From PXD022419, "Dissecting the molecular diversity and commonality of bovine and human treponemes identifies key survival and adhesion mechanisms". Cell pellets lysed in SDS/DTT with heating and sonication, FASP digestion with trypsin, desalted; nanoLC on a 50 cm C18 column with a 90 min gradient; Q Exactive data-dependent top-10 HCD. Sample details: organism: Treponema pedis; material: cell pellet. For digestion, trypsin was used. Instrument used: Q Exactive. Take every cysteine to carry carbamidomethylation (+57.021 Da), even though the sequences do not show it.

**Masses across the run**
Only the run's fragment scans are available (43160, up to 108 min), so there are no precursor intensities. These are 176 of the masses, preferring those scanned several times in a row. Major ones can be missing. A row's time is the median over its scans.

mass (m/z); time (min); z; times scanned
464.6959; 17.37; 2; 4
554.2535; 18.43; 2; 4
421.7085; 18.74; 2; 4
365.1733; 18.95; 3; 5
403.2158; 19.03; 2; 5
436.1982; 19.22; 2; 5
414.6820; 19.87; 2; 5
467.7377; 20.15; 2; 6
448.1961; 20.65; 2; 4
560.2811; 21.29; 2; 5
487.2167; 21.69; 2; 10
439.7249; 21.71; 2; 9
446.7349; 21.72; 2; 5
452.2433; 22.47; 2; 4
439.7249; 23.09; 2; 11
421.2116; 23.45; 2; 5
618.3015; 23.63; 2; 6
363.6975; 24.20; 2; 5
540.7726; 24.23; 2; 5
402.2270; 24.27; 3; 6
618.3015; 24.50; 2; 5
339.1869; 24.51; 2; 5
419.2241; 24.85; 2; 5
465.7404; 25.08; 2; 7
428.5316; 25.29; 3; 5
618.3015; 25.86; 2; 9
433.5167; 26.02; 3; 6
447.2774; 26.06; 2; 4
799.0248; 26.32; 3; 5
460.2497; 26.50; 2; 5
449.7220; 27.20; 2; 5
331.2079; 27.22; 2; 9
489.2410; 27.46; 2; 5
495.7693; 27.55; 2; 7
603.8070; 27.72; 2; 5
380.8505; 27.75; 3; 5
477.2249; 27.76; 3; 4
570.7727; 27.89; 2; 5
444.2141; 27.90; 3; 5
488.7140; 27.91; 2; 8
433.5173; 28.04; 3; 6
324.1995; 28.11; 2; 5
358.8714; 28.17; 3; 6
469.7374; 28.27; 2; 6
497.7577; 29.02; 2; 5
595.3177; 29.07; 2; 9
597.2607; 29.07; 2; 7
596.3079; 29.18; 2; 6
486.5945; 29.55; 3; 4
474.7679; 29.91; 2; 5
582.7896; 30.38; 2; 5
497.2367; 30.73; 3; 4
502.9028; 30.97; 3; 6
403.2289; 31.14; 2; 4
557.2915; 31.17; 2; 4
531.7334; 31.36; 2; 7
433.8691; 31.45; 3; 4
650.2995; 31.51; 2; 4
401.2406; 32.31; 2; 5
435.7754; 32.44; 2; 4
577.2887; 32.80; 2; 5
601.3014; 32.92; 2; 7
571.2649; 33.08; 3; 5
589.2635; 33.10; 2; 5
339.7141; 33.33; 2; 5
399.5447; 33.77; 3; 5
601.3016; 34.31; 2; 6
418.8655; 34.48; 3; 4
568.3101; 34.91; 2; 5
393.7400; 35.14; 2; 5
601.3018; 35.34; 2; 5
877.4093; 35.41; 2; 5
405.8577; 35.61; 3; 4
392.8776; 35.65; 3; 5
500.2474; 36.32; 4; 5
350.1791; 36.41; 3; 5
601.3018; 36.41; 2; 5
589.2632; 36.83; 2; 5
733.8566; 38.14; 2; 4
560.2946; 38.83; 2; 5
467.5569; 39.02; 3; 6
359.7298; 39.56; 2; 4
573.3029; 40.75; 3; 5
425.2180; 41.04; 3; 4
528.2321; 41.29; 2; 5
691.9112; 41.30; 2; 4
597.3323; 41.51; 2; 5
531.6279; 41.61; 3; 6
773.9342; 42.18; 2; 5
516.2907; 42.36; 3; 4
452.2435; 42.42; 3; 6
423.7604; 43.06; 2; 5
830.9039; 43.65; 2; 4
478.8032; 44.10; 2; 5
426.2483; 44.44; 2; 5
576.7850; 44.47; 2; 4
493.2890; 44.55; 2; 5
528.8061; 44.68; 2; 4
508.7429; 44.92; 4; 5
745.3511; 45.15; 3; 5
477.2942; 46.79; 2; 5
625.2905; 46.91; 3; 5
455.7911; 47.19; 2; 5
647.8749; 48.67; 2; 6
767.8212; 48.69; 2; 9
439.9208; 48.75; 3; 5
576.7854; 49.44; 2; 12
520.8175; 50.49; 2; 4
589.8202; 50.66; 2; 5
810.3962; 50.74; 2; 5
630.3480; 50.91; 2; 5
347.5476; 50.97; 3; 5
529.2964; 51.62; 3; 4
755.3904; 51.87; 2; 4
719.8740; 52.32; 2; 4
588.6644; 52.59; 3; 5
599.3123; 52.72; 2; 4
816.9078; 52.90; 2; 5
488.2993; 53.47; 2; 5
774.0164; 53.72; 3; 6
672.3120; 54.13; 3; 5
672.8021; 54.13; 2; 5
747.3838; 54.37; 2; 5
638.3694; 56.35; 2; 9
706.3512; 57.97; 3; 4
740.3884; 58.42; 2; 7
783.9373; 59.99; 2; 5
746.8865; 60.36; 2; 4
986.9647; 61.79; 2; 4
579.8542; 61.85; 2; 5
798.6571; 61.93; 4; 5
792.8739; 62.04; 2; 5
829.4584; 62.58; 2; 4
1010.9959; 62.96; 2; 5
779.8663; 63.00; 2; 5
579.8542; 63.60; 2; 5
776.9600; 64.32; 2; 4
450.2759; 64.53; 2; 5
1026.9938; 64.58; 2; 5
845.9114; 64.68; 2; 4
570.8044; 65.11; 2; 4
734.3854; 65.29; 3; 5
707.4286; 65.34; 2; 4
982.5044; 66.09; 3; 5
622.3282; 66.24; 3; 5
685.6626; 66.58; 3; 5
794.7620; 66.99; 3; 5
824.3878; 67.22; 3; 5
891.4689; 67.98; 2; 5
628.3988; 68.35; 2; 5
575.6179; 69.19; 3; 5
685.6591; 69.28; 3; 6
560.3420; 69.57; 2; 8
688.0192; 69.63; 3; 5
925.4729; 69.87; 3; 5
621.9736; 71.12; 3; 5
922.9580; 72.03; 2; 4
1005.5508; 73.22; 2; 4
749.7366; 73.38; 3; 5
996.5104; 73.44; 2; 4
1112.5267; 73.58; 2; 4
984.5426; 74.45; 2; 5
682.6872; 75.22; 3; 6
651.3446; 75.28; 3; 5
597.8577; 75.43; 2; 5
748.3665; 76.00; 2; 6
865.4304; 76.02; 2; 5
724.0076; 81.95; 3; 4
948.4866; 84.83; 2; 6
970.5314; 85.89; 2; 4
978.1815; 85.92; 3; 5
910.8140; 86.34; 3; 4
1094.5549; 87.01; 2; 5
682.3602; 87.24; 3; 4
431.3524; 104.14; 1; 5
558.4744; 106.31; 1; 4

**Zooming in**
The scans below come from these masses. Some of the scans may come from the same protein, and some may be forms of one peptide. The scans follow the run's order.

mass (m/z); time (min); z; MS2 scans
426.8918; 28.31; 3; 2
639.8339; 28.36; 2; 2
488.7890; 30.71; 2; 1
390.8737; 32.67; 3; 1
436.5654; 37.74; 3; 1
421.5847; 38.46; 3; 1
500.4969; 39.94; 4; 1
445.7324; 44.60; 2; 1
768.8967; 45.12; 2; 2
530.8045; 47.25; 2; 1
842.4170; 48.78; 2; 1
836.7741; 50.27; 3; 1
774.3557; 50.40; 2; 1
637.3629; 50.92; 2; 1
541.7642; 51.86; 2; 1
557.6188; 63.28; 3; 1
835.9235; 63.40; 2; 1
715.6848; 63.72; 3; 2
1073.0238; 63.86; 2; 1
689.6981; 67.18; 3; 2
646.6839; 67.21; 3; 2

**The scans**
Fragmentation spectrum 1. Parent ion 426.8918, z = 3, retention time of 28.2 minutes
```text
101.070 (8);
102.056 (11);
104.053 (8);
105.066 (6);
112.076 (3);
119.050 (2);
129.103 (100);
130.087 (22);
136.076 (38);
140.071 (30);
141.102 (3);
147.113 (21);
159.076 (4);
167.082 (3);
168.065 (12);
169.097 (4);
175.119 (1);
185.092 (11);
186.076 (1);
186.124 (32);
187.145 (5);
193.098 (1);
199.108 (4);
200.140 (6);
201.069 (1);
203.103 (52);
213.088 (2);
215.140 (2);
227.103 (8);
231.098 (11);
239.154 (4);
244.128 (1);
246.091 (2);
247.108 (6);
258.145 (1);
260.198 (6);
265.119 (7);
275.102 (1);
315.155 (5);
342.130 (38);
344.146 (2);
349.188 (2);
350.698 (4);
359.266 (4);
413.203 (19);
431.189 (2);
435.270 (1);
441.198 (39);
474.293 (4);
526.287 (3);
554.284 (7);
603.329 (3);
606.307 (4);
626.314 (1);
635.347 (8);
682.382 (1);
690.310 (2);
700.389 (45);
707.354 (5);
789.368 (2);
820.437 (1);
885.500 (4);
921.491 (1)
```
Fragment annotation: 147.113 [y1], 260.198 [y2], 359.266 [y3], 474.293 [y4], 700.389 [y6], 350.698 [y6++], 885.500 [y8], 231.098 [b2], 129.103 [y1-H2O], 130.087 [y1-NH3], 682.382 [y6-H2O], 213.088 [b2-H2O], 203.103 [a2], 342.130 [internal PED], 344.146 [internal EDV], 349.188 [internal YGK], 441.198 [internal PEDV], 554.284 [internal PEDVI], 102.056 [Imm-E], 136.076 [Imm-Y]
Possible peptides:
- TEYGKPEDVIK (confidence 0.99)
From: Ferritin (TPE_0821, S5ZL64, Treponema pedis)

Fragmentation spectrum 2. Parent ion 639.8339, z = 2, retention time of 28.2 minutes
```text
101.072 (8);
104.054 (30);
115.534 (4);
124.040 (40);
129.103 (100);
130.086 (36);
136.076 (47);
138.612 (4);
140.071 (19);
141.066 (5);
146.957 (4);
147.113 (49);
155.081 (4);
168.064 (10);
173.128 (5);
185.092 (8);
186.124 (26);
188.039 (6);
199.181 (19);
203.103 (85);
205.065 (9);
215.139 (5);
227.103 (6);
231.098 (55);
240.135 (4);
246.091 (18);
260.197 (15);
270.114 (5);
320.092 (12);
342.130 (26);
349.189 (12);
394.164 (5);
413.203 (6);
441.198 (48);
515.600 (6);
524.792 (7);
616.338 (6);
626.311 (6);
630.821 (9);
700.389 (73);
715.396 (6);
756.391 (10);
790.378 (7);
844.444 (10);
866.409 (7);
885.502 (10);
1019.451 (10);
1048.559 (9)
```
Same neutral mass as scan 1, at another charge and at about the same time. Recurring here: scan 1's b2, y1, y2, y6 and y8.
Fragment annotation: 147.113 [y1], 260.197 [y2], 700.389 [y6], 885.502 [y8], 1048.559 [y9], 524.792 [y9++], 231.098 [b2], 394.164 [b3], 1019.451 [b9], 129.103 [y1-H2O], 130.086 [y1-NH3], 203.103 [a2], 630.821 [p-H2O++], 186.124 [internal GK], 227.103 [internal PE], 342.130 [internal PED], 349.189 [internal YGK], 441.198 [internal PEDV], 136.076 [Imm-Y]
Possible peptides:
- TEYGKPEDVIK (confidence 0.99)
From: Ferritin (TPE_0821, S5ZL64, Treponema pedis)

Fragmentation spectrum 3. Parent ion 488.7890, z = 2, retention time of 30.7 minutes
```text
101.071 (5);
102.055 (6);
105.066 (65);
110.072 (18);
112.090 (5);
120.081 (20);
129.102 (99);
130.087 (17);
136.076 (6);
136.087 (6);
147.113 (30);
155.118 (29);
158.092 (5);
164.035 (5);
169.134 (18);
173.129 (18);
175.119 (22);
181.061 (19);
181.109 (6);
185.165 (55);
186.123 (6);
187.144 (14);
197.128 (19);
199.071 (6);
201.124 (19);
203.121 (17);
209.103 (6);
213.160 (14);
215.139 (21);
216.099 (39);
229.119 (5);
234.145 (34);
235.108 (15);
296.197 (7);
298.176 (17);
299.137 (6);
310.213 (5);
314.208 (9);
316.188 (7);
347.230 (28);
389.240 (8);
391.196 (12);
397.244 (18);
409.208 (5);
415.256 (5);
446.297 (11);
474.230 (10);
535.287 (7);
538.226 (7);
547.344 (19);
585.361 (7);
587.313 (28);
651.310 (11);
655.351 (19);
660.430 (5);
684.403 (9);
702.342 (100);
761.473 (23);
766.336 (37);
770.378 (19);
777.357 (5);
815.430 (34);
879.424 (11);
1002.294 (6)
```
Fragment annotation: 147.113 [y1], 234.145 [y2], 347.230 [y3], 446.297 [y4], 547.344 [y5], 660.430 [y6], 761.473 [y7], 216.099 [b2], 129.102 [y1-H2O], 130.087 [y1-NH3], 215.139 [y4-NH3++], 199.071 [b2-NH3], 299.137 [b3-H2O], 296.197 [internal LTV-H2O], 298.176 [internal TLT-H2O], 314.208 [internal LTV], 316.188 [internal TLT], 415.256 [internal TLTV], 101.071 [Imm-Q]
Possible peptides:
- SQTLTVLSK (confidence 0.99)
From: Carboxylesterase (TPE_0784, S5ZT34, Treponema pedis)
Probable co-eluting peptide: VLDLM[Oxidation]SER (2+, m/z 489.75): 175.119 [y1], 213.160 [b2], 391.196 [y3], 538.226 [y4], 651.310 [y5], 766.336 [y6], 879.424 [y7]

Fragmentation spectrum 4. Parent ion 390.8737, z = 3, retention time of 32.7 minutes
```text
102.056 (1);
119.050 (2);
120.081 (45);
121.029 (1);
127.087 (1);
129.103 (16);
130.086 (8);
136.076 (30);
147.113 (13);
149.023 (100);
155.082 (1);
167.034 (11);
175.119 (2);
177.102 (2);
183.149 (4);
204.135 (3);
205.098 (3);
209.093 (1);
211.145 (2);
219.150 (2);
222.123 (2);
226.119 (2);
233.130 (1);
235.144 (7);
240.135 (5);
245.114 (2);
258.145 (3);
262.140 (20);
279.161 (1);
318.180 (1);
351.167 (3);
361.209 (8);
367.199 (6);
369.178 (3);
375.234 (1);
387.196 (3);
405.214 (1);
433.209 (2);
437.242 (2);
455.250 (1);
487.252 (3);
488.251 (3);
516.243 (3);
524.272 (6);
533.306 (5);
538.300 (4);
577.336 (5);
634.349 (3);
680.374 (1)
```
Fragment annotation: 147.113 [y1], 262.140 [y2], 361.209 [y3], 524.272 [y4], 258.145 [b2], 129.103 [y1-H2O], 130.086 [y1-NH3], 245.114 [y2-NH3], 240.135 [b2-H2O], 369.178 [b3-H2O], 516.243 [b4-H2O], 102.056 [a1], 405.214 [internal KEF], 120.081 [Imm-F], 136.076 [Imm-Y]
Possible peptides:
- EKEFLYVDK (confidence 0.99)
From: ATPase AAA (TPE_1389, S6A8I4, Treponema pedis)

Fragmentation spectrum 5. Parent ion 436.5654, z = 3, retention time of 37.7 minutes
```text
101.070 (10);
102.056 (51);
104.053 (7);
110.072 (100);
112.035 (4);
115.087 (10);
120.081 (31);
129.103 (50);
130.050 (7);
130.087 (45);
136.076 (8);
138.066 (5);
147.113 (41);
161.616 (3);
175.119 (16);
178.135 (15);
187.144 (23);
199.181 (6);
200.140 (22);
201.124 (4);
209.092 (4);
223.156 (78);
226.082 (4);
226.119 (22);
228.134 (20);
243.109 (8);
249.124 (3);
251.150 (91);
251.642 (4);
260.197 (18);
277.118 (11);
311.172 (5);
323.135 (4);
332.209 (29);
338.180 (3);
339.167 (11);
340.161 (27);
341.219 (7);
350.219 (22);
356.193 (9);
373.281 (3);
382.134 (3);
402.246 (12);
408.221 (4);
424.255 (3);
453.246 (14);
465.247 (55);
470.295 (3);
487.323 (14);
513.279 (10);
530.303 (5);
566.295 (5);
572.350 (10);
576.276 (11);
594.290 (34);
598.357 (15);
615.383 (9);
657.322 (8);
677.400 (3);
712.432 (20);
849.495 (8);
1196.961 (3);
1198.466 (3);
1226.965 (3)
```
Fragment annotation: none
Possible peptides: none found
Seems to contain ions of: HLVDEPQNLIK (3+, m/z 435.91): 147.113 [y1], 251.150 [b2], 260.197 [y2], 350.219 [b3], 373.281 [y3], 465.247 [b4], 487.323 [y4], 594.290 [b5], 615.383 [y5], 712.432 [y6]

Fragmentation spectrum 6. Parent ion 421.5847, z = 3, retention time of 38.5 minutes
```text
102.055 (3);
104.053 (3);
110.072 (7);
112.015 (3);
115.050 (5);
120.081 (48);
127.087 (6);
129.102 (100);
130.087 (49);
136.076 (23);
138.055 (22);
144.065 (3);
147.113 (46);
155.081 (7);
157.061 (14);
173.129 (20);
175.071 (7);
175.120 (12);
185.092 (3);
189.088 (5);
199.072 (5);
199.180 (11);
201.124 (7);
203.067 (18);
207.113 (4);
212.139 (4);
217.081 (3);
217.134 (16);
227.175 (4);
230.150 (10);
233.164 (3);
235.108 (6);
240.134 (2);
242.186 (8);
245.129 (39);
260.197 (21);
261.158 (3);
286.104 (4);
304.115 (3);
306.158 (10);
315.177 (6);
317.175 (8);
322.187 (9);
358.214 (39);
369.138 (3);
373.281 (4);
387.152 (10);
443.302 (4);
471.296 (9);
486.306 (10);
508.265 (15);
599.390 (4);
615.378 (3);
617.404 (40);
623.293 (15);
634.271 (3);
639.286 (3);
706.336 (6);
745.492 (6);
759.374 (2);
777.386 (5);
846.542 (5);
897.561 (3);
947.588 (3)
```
Fragment annotation: 147.113 [y1], 260.197 [y2], 373.281 [y3], 617.404 [y5], 745.492 [y6], 846.542 [y7], 947.588 [y8], 201.124 [b2], 129.102 [y1-H2O], 130.087 [y1-NH3], 242.186 [y2-H2O], 173.129 [a2], 286.104 [internal SDT-H2O], 304.115 [internal SDT], 358.214 [internal PFL], 471.296 [internal PFLL], 486.306 [internal KPFL], 120.081 [Imm-F]
Possible peptides:
- LSDTTKPFLLK (confidence 0.99)
From: Carboxylesterase (TPE_0784, S5ZT34, Treponema pedis)

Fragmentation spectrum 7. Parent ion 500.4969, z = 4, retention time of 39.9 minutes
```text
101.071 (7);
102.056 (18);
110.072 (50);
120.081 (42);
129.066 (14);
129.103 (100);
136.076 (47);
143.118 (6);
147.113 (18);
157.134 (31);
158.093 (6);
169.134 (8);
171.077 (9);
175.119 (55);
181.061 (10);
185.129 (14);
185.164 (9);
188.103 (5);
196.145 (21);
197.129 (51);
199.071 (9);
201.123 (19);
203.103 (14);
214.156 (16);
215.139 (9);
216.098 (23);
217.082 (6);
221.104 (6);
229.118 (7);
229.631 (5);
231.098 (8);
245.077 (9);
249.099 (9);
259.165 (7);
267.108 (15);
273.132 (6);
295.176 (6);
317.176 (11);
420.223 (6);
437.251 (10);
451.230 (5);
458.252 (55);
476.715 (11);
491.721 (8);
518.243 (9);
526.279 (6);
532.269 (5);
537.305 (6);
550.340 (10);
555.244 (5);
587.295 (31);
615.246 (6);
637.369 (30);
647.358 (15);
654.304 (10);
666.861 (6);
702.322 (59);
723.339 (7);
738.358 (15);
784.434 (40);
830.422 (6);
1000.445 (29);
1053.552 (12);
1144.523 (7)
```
Fragment annotation: 175.119 [y1], 458.252 [y3], 229.631 [y3++], 587.295 [y4], 702.322 [y5], 830.422 [y6], 451.230 [y7++], 1144.523 [y9], 654.304 [y10++], 158.093 [y1-NH3], 295.176 [b3-H2O], 537.305 [b5-H2O], 101.071 [a1], 214.156 [a2], 102.056 [Imm-E], 110.072 [Imm-H], 136.076 [Imm-Y]
Possible peptides:
- QLAIEHYENAKDEPWR (confidence 0.99)
From: ATPase AAA (TPE_1389, S6A8I4, Treponema pedis)

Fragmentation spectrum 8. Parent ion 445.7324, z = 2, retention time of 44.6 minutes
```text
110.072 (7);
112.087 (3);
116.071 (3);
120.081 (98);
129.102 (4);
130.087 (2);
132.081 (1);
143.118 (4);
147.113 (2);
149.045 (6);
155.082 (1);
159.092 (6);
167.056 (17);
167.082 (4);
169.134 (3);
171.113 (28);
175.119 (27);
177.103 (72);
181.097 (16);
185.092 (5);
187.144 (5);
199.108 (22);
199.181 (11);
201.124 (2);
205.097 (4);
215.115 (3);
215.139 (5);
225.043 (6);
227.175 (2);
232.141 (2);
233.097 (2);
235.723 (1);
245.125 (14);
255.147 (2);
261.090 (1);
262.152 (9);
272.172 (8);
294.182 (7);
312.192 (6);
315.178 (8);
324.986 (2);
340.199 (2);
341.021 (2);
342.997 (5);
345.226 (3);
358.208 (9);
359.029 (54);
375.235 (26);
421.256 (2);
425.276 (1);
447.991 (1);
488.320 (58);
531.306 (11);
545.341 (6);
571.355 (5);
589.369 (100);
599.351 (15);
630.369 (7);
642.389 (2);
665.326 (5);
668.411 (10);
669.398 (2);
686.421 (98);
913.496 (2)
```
Fragment annotation: 175.119 [y1], 232.141 [y2], 345.226 [y3], 531.306 [y4], 630.369 [y5], 261.090 [b2], 215.115 [y2-NH3], 233.097 [a2], 112.087 [Imm-R-NH3], 159.092 [Imm-W]
Possible peptides:
- EMVWLGR (confidence 0.90)
From: Carboxylesterase (TPE_0784, S5ZT34, Treponema pedis)
Probable co-eluting peptide: GFPTILSR (2+, m/z 445.76): 205.097 [b2], 262.152 [y2], 375.235 [y3], 488.320 [y4], 589.369 [y5], 686.421 [y6]

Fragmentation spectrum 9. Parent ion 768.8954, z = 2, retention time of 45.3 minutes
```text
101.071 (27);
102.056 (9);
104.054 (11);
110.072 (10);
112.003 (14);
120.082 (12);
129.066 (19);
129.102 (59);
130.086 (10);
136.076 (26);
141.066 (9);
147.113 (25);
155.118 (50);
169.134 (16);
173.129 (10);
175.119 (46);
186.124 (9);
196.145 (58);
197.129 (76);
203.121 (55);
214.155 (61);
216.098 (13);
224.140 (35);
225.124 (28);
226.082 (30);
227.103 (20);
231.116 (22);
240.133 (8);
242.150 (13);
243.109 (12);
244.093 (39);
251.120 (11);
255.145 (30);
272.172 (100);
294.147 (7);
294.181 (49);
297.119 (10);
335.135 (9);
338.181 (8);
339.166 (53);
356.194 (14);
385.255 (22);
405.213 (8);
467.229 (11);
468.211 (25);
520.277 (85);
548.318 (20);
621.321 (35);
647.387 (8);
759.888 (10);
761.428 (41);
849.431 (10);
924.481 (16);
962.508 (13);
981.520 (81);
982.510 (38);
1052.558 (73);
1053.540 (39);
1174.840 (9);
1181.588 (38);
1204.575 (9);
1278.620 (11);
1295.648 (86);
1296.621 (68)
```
Fragment annotation: 175.119 [y1], 272.172 [y2], 385.255 [y3], 548.318 [y4], 647.387 [y5], 761.428 [y6], 924.481 [y7], 981.520 [y8], 1052.558 [y9], 1181.588 [y10], 1295.648 [y11], 242.150 [b2], 356.194 [b3], 255.145 [y2-NH3], 1278.620 [y11-NH3], 224.140 [b2-H2O], 225.124 [b2-NH3], 338.181 [b3-H2O], 339.166 [b3-NH3], 467.229 [b4-H2O], 468.211 [b4-NH3], 101.071 [a1], 214.155 [a2], 759.888 [p-H2O++], 129.066 [internal AG], 216.098 [internal NE-CO], 226.082 [internal NE-H2O], 244.093 [internal NE], 335.135 [internal GYN], 102.056 [Imm-E], 136.076 [Imm-Y]
Possible peptides:
- QLNEAGYNVYIPR (confidence 0.99)
From: Carboxylesterase (TPE_0784, S5ZT34, Treponema pedis)

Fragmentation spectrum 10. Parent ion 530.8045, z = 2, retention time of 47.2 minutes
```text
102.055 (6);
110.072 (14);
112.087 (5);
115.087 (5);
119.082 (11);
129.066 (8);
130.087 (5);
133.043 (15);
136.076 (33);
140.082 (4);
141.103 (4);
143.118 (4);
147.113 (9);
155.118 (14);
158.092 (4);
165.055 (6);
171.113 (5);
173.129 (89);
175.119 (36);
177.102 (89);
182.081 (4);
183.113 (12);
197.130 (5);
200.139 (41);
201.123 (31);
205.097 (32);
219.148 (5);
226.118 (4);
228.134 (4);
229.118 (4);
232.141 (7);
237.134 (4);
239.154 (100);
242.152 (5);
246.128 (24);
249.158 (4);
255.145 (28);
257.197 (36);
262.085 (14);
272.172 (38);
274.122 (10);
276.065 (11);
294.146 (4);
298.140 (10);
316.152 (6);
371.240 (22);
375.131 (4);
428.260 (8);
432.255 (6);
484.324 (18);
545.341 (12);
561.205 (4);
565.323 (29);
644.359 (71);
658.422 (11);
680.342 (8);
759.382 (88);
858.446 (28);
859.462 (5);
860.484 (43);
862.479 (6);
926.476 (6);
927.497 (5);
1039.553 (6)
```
Fragment annotation: 175.119 [y1], 432.255 [y4], 545.341 [y5], 658.422 [y6], 860.484 [y8], 201.123 [b2], 158.092 [y1-NH3], 183.113 [b2-H2O], 173.129 [a2], 298.140 [internal ISD-H2O], 316.152 [internal ISD], 112.087 [Imm-R-NH3]
Possible peptides:
- SISDILVSAR (confidence 0.80)
From: UDP-N-acetylenolpyruvoylglucosamine reductase (murB, S5ZRD4, Treponema pedis), if the peptide is right
Probable co-eluting peptide: GFVDCIVPR (2+, m/z 531.78): 205.097 [b2], 272.172 [y2], 371.240 [y3], 484.324 [y4], 644.359 [y5], 759.382 [y6], 858.446 [y7]

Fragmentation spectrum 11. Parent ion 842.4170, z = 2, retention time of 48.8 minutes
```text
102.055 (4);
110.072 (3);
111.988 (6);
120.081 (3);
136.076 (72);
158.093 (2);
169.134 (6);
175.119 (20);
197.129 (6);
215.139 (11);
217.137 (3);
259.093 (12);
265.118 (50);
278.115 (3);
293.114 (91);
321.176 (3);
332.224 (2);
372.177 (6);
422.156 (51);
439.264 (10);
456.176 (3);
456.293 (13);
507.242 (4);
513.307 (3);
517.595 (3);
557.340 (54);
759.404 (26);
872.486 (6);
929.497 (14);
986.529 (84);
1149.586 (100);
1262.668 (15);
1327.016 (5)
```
Fragment annotation: 175.119 [y1], 456.293 [y4], 557.340 [y5], 759.404 [y7], 872.486 [y8], 929.497 [y9], 986.529 [y10], 1149.586 [y11], 1262.668 [y12], 293.114 [b2], 422.156 [b3], 158.093 [y1-NH3], 439.264 [y4-NH3], 265.118 [a2], 259.093 [internal EE], 278.115 [internal YGG], 372.177 [internal EEI], 102.055 [Imm-E], 136.076 [Imm-Y]
Possible peptides:
- YEEIYGGISDTPALR (confidence 0.99)
From: ATPase AAA (TPE_1389, S6A8I4, Treponema pedis)

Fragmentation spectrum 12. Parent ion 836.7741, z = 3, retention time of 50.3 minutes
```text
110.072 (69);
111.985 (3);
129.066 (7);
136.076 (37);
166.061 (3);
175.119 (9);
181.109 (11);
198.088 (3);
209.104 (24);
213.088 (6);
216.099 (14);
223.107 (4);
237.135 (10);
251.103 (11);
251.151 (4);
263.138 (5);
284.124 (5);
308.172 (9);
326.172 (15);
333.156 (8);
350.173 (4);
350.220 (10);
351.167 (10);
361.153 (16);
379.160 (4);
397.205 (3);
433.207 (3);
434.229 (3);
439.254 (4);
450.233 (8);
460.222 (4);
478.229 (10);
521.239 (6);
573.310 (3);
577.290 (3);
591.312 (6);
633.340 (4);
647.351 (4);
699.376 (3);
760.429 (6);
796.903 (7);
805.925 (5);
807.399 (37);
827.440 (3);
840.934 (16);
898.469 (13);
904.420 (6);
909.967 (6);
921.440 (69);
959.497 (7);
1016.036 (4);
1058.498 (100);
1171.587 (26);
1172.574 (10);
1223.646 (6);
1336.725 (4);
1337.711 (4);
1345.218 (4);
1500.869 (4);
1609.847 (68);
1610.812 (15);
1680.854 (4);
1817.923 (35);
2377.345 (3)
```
Fragment annotation: none
Possible peptides: unassigned
Seems to contain ions of: GASYVLVHAPDLLLHNGSTQTGTR (3+, m/z 836.44): 129.066 [b2], 175.119 [y1], 216.099 [b3], 379.160 [b4], 478.229 [b5], 591.312 [b6], 807.399 [y8], 827.440 [b8], 921.440 [y9], 1058.498 [y10], 1171.587 [y11], 1223.646 [b12], 1336.725 [b13], 1817.923 [y17]

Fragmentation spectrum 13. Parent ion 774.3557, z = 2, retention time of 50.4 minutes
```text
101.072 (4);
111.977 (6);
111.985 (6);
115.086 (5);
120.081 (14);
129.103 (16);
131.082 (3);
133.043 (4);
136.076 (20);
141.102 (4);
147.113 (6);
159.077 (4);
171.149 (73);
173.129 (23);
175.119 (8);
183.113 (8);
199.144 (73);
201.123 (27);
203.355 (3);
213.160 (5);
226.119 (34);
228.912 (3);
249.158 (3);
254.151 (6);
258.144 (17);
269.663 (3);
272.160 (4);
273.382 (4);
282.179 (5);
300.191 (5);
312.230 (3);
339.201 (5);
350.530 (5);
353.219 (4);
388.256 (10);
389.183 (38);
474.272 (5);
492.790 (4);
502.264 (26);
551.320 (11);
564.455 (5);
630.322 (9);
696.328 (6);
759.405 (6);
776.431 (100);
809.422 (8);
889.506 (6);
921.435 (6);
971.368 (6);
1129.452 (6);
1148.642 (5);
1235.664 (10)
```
Fragment annotation: 175.119 [y1], 696.328 [y6], 809.422 [y7], 201.123 [b2], 272.160 [b3], 183.113 [b2-H2O], 254.151 [b3-H2O], 173.129 [a2], 120.081 [Imm-F], 133.043 [Imm-C(cam)]
Possible peptides:
- SIAFCCISTGEFR (confidence 0.60)
From: Appr-1-p processing domain-containing protein (TPE_0988, S6A8A4, Treponema pedis), if the peptide is right

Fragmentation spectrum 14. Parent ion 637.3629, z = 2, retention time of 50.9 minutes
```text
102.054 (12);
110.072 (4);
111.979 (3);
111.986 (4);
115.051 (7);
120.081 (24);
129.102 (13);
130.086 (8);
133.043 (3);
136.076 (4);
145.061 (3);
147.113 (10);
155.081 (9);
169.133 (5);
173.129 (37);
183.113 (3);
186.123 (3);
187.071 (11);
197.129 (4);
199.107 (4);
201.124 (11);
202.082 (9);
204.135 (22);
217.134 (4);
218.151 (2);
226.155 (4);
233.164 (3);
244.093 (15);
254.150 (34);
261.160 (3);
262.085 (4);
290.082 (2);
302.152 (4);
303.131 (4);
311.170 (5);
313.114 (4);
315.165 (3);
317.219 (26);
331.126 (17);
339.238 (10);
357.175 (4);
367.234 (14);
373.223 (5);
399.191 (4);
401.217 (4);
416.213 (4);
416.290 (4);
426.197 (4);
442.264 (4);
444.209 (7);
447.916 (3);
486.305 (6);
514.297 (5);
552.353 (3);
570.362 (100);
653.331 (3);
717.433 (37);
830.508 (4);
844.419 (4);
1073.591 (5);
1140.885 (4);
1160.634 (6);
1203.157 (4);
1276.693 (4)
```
Fragment annotation: 147.113 [y1], 204.135 [y2], 317.219 [y3], 416.290 [y4], 570.362 [y6], 717.433 [y7], 830.508 [y8], 1073.591 [y11], 1160.634 [y12], 201.124 [b2], 315.165 [b4], 444.209 [b5], 129.102 [y1-H2O], 130.086 [y1-NH3], 186.123 [y2-H2O], 183.113 [b2-H2O], 426.197 [b5-H2O], 173.129 [a2], 416.213 [a5], 115.051 [internal GG], 145.061 [internal SG], 155.081 [internal PG], 187.071 [internal GE], 202.082 [internal SGG], 233.164 [internal IF-CO], 244.093 [internal GGE], 254.150 [internal PGV], 261.160 [internal IF], 302.152 [internal FPG], 331.126 [internal SGGE], 357.175 [internal GGEI], 367.234 [internal PGVI], 401.217 [internal FPGV], 102.054 [Imm-E], 120.081 [Imm-F]
Possible peptides:
- ISGGEIFPGVIGK (confidence 0.99)
From: Sarcosine reductase complex component B subunitalpha (TPE_0161, S5ZJE4, Treponema pedis)

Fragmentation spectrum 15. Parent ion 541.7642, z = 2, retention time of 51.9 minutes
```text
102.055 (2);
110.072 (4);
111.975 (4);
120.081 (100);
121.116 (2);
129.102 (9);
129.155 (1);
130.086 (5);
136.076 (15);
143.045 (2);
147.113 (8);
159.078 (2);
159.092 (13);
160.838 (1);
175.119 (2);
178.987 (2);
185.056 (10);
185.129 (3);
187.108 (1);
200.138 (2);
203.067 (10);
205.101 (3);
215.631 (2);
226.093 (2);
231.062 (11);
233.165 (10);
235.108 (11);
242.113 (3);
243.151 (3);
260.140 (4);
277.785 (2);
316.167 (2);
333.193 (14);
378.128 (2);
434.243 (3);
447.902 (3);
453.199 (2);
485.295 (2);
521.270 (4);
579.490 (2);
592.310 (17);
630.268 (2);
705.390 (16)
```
Fragment annotation: 147.113 [y1], 333.193 [y2], 434.243 [y3], 521.270 [y4], 592.310 [y5], 705.390 [y6], 231.062 [b2], 378.128 [b3], 129.102 [y1-H2O], 130.086 [y1-NH3], 316.167 [y2-NH3], 203.067 [a2], 159.078 [internal AS], 185.129 [internal LA], 120.081 [Imm-F], 159.092 [Imm-W]
Possible peptides:
- DDFLASTWK (confidence 0.99)
From: Carboxylesterase (TPE_0784, S5ZT34, Treponema pedis)

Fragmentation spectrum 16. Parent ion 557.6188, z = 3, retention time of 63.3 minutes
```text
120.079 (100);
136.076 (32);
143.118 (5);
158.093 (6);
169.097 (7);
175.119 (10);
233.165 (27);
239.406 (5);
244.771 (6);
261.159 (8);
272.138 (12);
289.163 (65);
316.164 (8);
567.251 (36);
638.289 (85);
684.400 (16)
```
Fragment annotation: 175.119 [y1], 289.163 [y2], 567.251 [y4], 638.289 [y5], 261.159 [b2], 158.093 [y1-NH3], 272.138 [y2-NH3], 233.165 [a2], 169.097 [internal AP], 316.164 [internal PAF], 120.079 [Imm-F], 136.076 [Imm-Y]
Possible peptides:
- IFLCAPAFIAYDNR (confidence 0.90)
From: Carboxylesterase (TPE_0784, S5ZT34, Treponema pedis)

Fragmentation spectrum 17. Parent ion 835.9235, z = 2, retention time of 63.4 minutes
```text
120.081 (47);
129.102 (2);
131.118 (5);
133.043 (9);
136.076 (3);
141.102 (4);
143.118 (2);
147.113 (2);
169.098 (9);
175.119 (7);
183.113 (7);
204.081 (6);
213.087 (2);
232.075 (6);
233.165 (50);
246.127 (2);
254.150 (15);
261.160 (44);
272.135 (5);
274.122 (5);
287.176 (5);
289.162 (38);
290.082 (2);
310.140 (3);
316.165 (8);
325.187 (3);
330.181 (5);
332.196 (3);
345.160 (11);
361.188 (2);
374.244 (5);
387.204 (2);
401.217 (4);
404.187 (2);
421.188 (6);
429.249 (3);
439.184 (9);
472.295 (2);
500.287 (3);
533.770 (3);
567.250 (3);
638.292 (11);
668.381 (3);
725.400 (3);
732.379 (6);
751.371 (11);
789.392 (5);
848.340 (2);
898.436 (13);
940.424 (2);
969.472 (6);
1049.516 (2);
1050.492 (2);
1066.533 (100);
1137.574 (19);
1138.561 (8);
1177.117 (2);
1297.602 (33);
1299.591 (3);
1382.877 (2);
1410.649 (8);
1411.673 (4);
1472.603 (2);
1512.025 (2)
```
Same neutral mass as scan 16, at another charge and at about the same time. Recurring here: scan 16's b2, y1, y2, y4 and y5.
Fragment annotation: 175.119 [y1], 289.162 [y2], 404.187 [y3], 567.250 [y4], 638.292 [y5], 751.371 [y6], 898.436 [y7], 969.472 [y8], 1066.533 [y9], 533.770 [y9++], 1137.574 [y10], 1297.602 [y11], 261.160 [b2], 374.244 [b3], 272.135 [y2-NH3], 1049.516 [y9-NH3], 233.165 [a2], 141.102 [internal AP-CO], 169.098 [internal AP], 204.081 [internal CA-CO], 232.075 [internal CA], 246.127 [internal LC-CO], 274.122 [internal LC], 316.165 [internal PAF], 332.196 [internal AFI], 345.160 [internal LCA], 387.204 [internal APAF], 421.188 [internal FLC], 429.249 [internal PAFI], 500.287 [internal PAFIA], 120.081 [Imm-F], 133.043 [Imm-C(cam)], 136.076 [Imm-Y]
Possible peptides:
- IFLCAPAFIAYDNR (confidence 0.99)
From: Carboxylesterase (TPE_0784, S5ZT34, Treponema pedis)

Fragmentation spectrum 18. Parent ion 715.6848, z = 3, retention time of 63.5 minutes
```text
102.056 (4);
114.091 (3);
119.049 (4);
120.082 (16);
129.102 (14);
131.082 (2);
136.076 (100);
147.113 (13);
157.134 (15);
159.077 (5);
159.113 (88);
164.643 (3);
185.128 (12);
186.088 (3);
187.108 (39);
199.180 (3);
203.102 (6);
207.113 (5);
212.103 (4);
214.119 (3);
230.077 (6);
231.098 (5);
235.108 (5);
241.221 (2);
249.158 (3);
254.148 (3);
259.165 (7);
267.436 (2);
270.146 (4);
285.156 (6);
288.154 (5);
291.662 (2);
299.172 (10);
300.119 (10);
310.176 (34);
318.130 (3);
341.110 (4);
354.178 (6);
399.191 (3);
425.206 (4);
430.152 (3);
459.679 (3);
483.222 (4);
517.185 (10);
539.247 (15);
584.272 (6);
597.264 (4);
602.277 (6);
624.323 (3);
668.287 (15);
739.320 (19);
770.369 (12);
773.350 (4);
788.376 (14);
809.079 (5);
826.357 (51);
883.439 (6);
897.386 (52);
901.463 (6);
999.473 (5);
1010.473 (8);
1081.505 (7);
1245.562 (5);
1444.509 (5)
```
Fragment annotation: 147.113 [y1], 310.176 [y2], 425.206 [y3], 539.247 [y4], 668.287 [y5], 739.320 [y6], 826.357 [y7], 897.386 [y8], 1010.473 [y9], 1081.505 [y10], 187.108 [b2], 288.154 [b3], 788.376 [b8], 901.463 [b9], 129.102 [y1-H2O], 270.146 [b3-H2O], 399.191 [b4-H2O], 770.369 [b8-H2O], 883.439 [b9-H2O], 159.113 [a2], 131.082 [internal AS-CO], 157.134 [internal AL-CO], 159.077 [internal AS], 185.128 [internal AL], 186.088 [internal NA], 203.102 [internal TE-CO], 207.113 [internal YA-CO], 214.119 [internal VN], 230.077 [internal ND], 231.098 [internal TE], 235.108 [internal YA], 285.156 [internal VNA], 299.172 [internal NAL], 300.119 [internal TES-H2O], 318.130 [internal TES], 102.056 [Imm-E], 136.076 [Imm-Y]
Possible peptides:
- SVTESVNALYALASAENDYK (confidence 0.99)
From: Ferritin (TPE_0821, S5ZL64, Treponema pedis)

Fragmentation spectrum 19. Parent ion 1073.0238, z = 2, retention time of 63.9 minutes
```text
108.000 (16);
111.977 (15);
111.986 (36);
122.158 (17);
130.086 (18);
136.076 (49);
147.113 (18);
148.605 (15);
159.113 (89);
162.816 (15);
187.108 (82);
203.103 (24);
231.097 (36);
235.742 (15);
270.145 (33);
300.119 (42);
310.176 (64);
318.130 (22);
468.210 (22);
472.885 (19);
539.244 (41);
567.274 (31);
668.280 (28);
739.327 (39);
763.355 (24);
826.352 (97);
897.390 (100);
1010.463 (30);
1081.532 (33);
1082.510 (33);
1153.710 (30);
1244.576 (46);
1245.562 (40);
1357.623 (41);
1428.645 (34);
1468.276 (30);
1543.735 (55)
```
Same neutral mass as scan 18, in a different charge state and at about the same time. Recurring here: scan 18's y1, y2, y4, y5, y6, y7, y8 and y9.
Fragment annotation: 147.113 [y1], 310.176 [y2], 539.244 [y4], 668.280 [y5], 739.327 [y6], 826.352 [y7], 897.390 [y8], 1010.463 [y9], 1081.532 [y10], 1244.576 [y11], 187.108 [b2], 130.086 [y1-NH3], 763.355 [y14-NH3++], 270.145 [b3-H2O], 159.113 [a2], 203.103 [internal TE-CO], 231.097 [internal TE], 300.119 [internal TES-H2O], 318.130 [internal TES], 136.076 [Imm-Y]
Possible peptides:
- SVTESVNALYALASAENDYK (confidence 0.99)
From: Ferritin (TPE_0821, S5ZL64, Treponema pedis)

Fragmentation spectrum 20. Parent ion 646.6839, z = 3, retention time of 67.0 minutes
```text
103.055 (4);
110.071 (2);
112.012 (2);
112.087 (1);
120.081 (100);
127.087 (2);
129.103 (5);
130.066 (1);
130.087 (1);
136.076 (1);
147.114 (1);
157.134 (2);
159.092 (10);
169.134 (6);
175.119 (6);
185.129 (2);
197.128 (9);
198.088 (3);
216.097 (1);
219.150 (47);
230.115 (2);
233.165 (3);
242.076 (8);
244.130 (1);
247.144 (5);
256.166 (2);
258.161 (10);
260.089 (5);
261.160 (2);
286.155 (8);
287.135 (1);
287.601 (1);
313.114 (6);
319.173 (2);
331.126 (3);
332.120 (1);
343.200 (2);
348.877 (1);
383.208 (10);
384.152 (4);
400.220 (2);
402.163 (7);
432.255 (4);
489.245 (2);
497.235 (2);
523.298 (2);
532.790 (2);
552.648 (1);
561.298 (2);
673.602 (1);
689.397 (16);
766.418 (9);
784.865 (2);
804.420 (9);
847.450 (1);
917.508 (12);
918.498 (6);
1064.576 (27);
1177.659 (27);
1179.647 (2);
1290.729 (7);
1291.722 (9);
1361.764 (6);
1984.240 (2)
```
Fragment annotation: 175.119 [y1], 319.173 [y3], 432.255 [y4], 561.298 [y5], 689.397 [y6], 804.420 [y7], 917.508 [y8], 1064.576 [y9], 532.790 [y9++], 1177.659 [y10], 1290.729 [y11], 1361.764 [y12], 247.144 [b2], 219.150 [a2], 157.134 [internal AL-CO], 185.129 [internal AL], 198.088 [internal GSA-H2O], 216.097 [internal GSA], 230.115 [internal SAA], 233.165 [internal LF-CO], 242.076 [internal DGS-H2O], 244.130 [internal DK], 256.166 [internal AAL], 260.089 [internal DGS], 261.160 [internal LF], 287.135 [internal GSAA], 331.126 [internal DGSA], 343.200 [internal SAAL], 112.087 [Imm-R-NH3], 120.081 [Imm-F], 1291.722 [y11 13C]
Possible peptides:
- FVDGSAALLFLDKELGSR (confidence 0.99)
From: Ferritin (TPE_0821, S5ZL64, Treponema pedis)

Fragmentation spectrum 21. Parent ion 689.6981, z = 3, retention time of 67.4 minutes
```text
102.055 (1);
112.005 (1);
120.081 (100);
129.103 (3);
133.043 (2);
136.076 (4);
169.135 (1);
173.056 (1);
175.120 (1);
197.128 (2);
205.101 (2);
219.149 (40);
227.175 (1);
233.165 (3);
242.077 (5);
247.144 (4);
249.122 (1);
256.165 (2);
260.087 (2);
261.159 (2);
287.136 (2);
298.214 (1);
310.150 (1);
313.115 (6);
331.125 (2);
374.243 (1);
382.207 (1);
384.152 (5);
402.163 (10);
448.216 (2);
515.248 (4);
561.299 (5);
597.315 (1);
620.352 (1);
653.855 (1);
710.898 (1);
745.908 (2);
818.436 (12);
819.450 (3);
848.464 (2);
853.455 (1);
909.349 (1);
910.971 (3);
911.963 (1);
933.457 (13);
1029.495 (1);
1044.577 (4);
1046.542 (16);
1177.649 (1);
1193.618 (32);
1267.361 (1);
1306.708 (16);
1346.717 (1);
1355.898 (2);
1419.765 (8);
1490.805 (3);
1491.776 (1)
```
Compared with scan 20, this peptide measures about 129.04 Da heavier. Recurring here: that scan's b2. Shifted by that mass: that scan's y3 to 448.216 (y4 here), y4 to 561.299 (y5 here), y6 to 818.436 (y7 here), y7 to 933.457 (y8 here), y8 to 1046.542 (y9 here).
Fragment annotation: 448.216 [y4], 561.299 [y5], 818.436 [y7], 933.457 [y8], 1046.542 [y9], 1193.618 [y10], 597.315 [y10++], 1306.708 [y11], 653.855 [y11++], 1419.765 [y12], 1490.805 [y13], 745.908 [y13++], 853.455 [y16++], 910.971 [y17++], 247.144 [b2], 287.136 [y2-NH3], 219.149 [a2], 173.056 [internal DG], 227.175 [internal LL], 233.165 [internal LF-CO], 242.077 [internal DGS-H2O], 256.165 [internal AAL], 260.087 [internal DGS], 261.159 [internal LF], 298.214 [internal ALL], 331.125 [internal DGSA], 374.243 [internal LLF], 102.055 [Imm-E], 120.081 [Imm-F]
Possible peptides:
- FVDGSAALLFLDKELGSRE (confidence 0.99)
From: Ferritin (TPE_0821, S5ZL64, Treponema pedis)

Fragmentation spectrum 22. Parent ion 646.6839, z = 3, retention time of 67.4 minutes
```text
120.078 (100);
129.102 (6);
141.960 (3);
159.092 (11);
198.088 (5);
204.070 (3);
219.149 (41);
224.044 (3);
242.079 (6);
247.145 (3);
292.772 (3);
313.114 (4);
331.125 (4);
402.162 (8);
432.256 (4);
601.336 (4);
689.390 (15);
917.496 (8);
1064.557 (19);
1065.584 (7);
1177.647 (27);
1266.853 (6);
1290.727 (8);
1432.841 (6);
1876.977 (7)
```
Same precursor as scan 20 and at about the same time. The peaks in common include that scan's b2, y4, y6, y8, y9, y10 and y11.
Fragment annotation: 432.256 [y4], 689.390 [y6], 917.496 [y8], 1064.557 [y9], 1177.647 [y10], 1290.727 [y11], 1432.841 [y13], 247.145 [b2], 219.149 [a2], 331.125 [internal DGSA], 120.078 [Imm-F]
Possible peptides:
- FVDGSAALLFLDKELGSR (confidence 0.90)
From: Ferritin (TPE_0821, S5ZL64, Treponema pedis)

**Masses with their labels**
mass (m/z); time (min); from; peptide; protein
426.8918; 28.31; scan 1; TEYGKPEDVIK; Ferritin (S5ZL64)
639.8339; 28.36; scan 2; TEYGKPEDVIK; Ferritin (S5ZL64)
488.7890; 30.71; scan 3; SQTLTVLSK; Carboxylesterase (S5ZT34)
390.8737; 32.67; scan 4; EKEFLYVDK; ATPase AAA (S6A8I4)
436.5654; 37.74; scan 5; unlabelled; -
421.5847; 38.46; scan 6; LSDTTKPFLLK; Carboxylesterase (S5ZT34)
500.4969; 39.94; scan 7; QLAIEHYENAKDEPWR; ATPase AAA (S6A8I4)
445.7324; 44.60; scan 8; EMVWLGR; Carboxylesterase (S5ZT34)
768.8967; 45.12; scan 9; QLNEAGYNVYIPR; Carboxylesterase (S5ZT34)
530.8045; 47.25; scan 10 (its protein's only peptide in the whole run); SISDILVSAR (uncertain); murB, if the peptide is right (rests on one peptide)
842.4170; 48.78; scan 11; YEEIYGGISDTPALR; ATPase AAA (S6A8I4)
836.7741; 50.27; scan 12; unlabelled; -
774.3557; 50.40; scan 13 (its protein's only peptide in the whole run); SIAFCCISTGEFR (uncertain); Appr-1-p processing domain-containing protein (S6A8A4), if the peptide is right (rests on one peptide)
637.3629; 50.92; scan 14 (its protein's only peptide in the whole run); ISGGEIFPGVIGK; Sarcosine reductase complex component B subunitalpha (S5ZJE4) (rests on one peptide)
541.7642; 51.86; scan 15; DDFLASTWK; Carboxylesterase (S5ZT34)
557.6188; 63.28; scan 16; IFLCAPAFIAYDNR; Carboxylesterase (S5ZT34)
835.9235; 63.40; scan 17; IFLCAPAFIAYDNR; Carboxylesterase (S5ZT34)
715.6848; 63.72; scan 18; SVTESVNALYALASAENDYK; Ferritin (S5ZL64)
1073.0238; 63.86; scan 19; SVTESVNALYALASAENDYK; Ferritin (S5ZL64)
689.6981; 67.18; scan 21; FVDGSAALLFLDKELGSRE; Ferritin (S5ZL64)
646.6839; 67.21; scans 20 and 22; FVDGSAALLFLDKELGSR; Ferritin (S5ZL64)

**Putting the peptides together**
- Scans 1, 2, 18, 19, 20, 21 and 22: 4 peptides of Ferritin (TPE_0821, S5ZL64, Treponema pedis). These scans cover residues 78-88, 96-115 and 143-161 of its 161 residues.
- Scans 3, 6, 8, 9, 15, 16 and 17: 6 peptides of Carboxylesterase (TPE_0784, S5ZT34, Treponema pedis). These scans cover residues 22-32, 52-71, 80-88, 132-145 and 207-215 of its 267 residues.
- Scans 4, 7 and 11: 3 peptides of ATPase AAA (TPE_1389, S6A8I4, Treponema pedis). These scans cover residues 19-27, 71-86 and 117-131 of its 531 residues.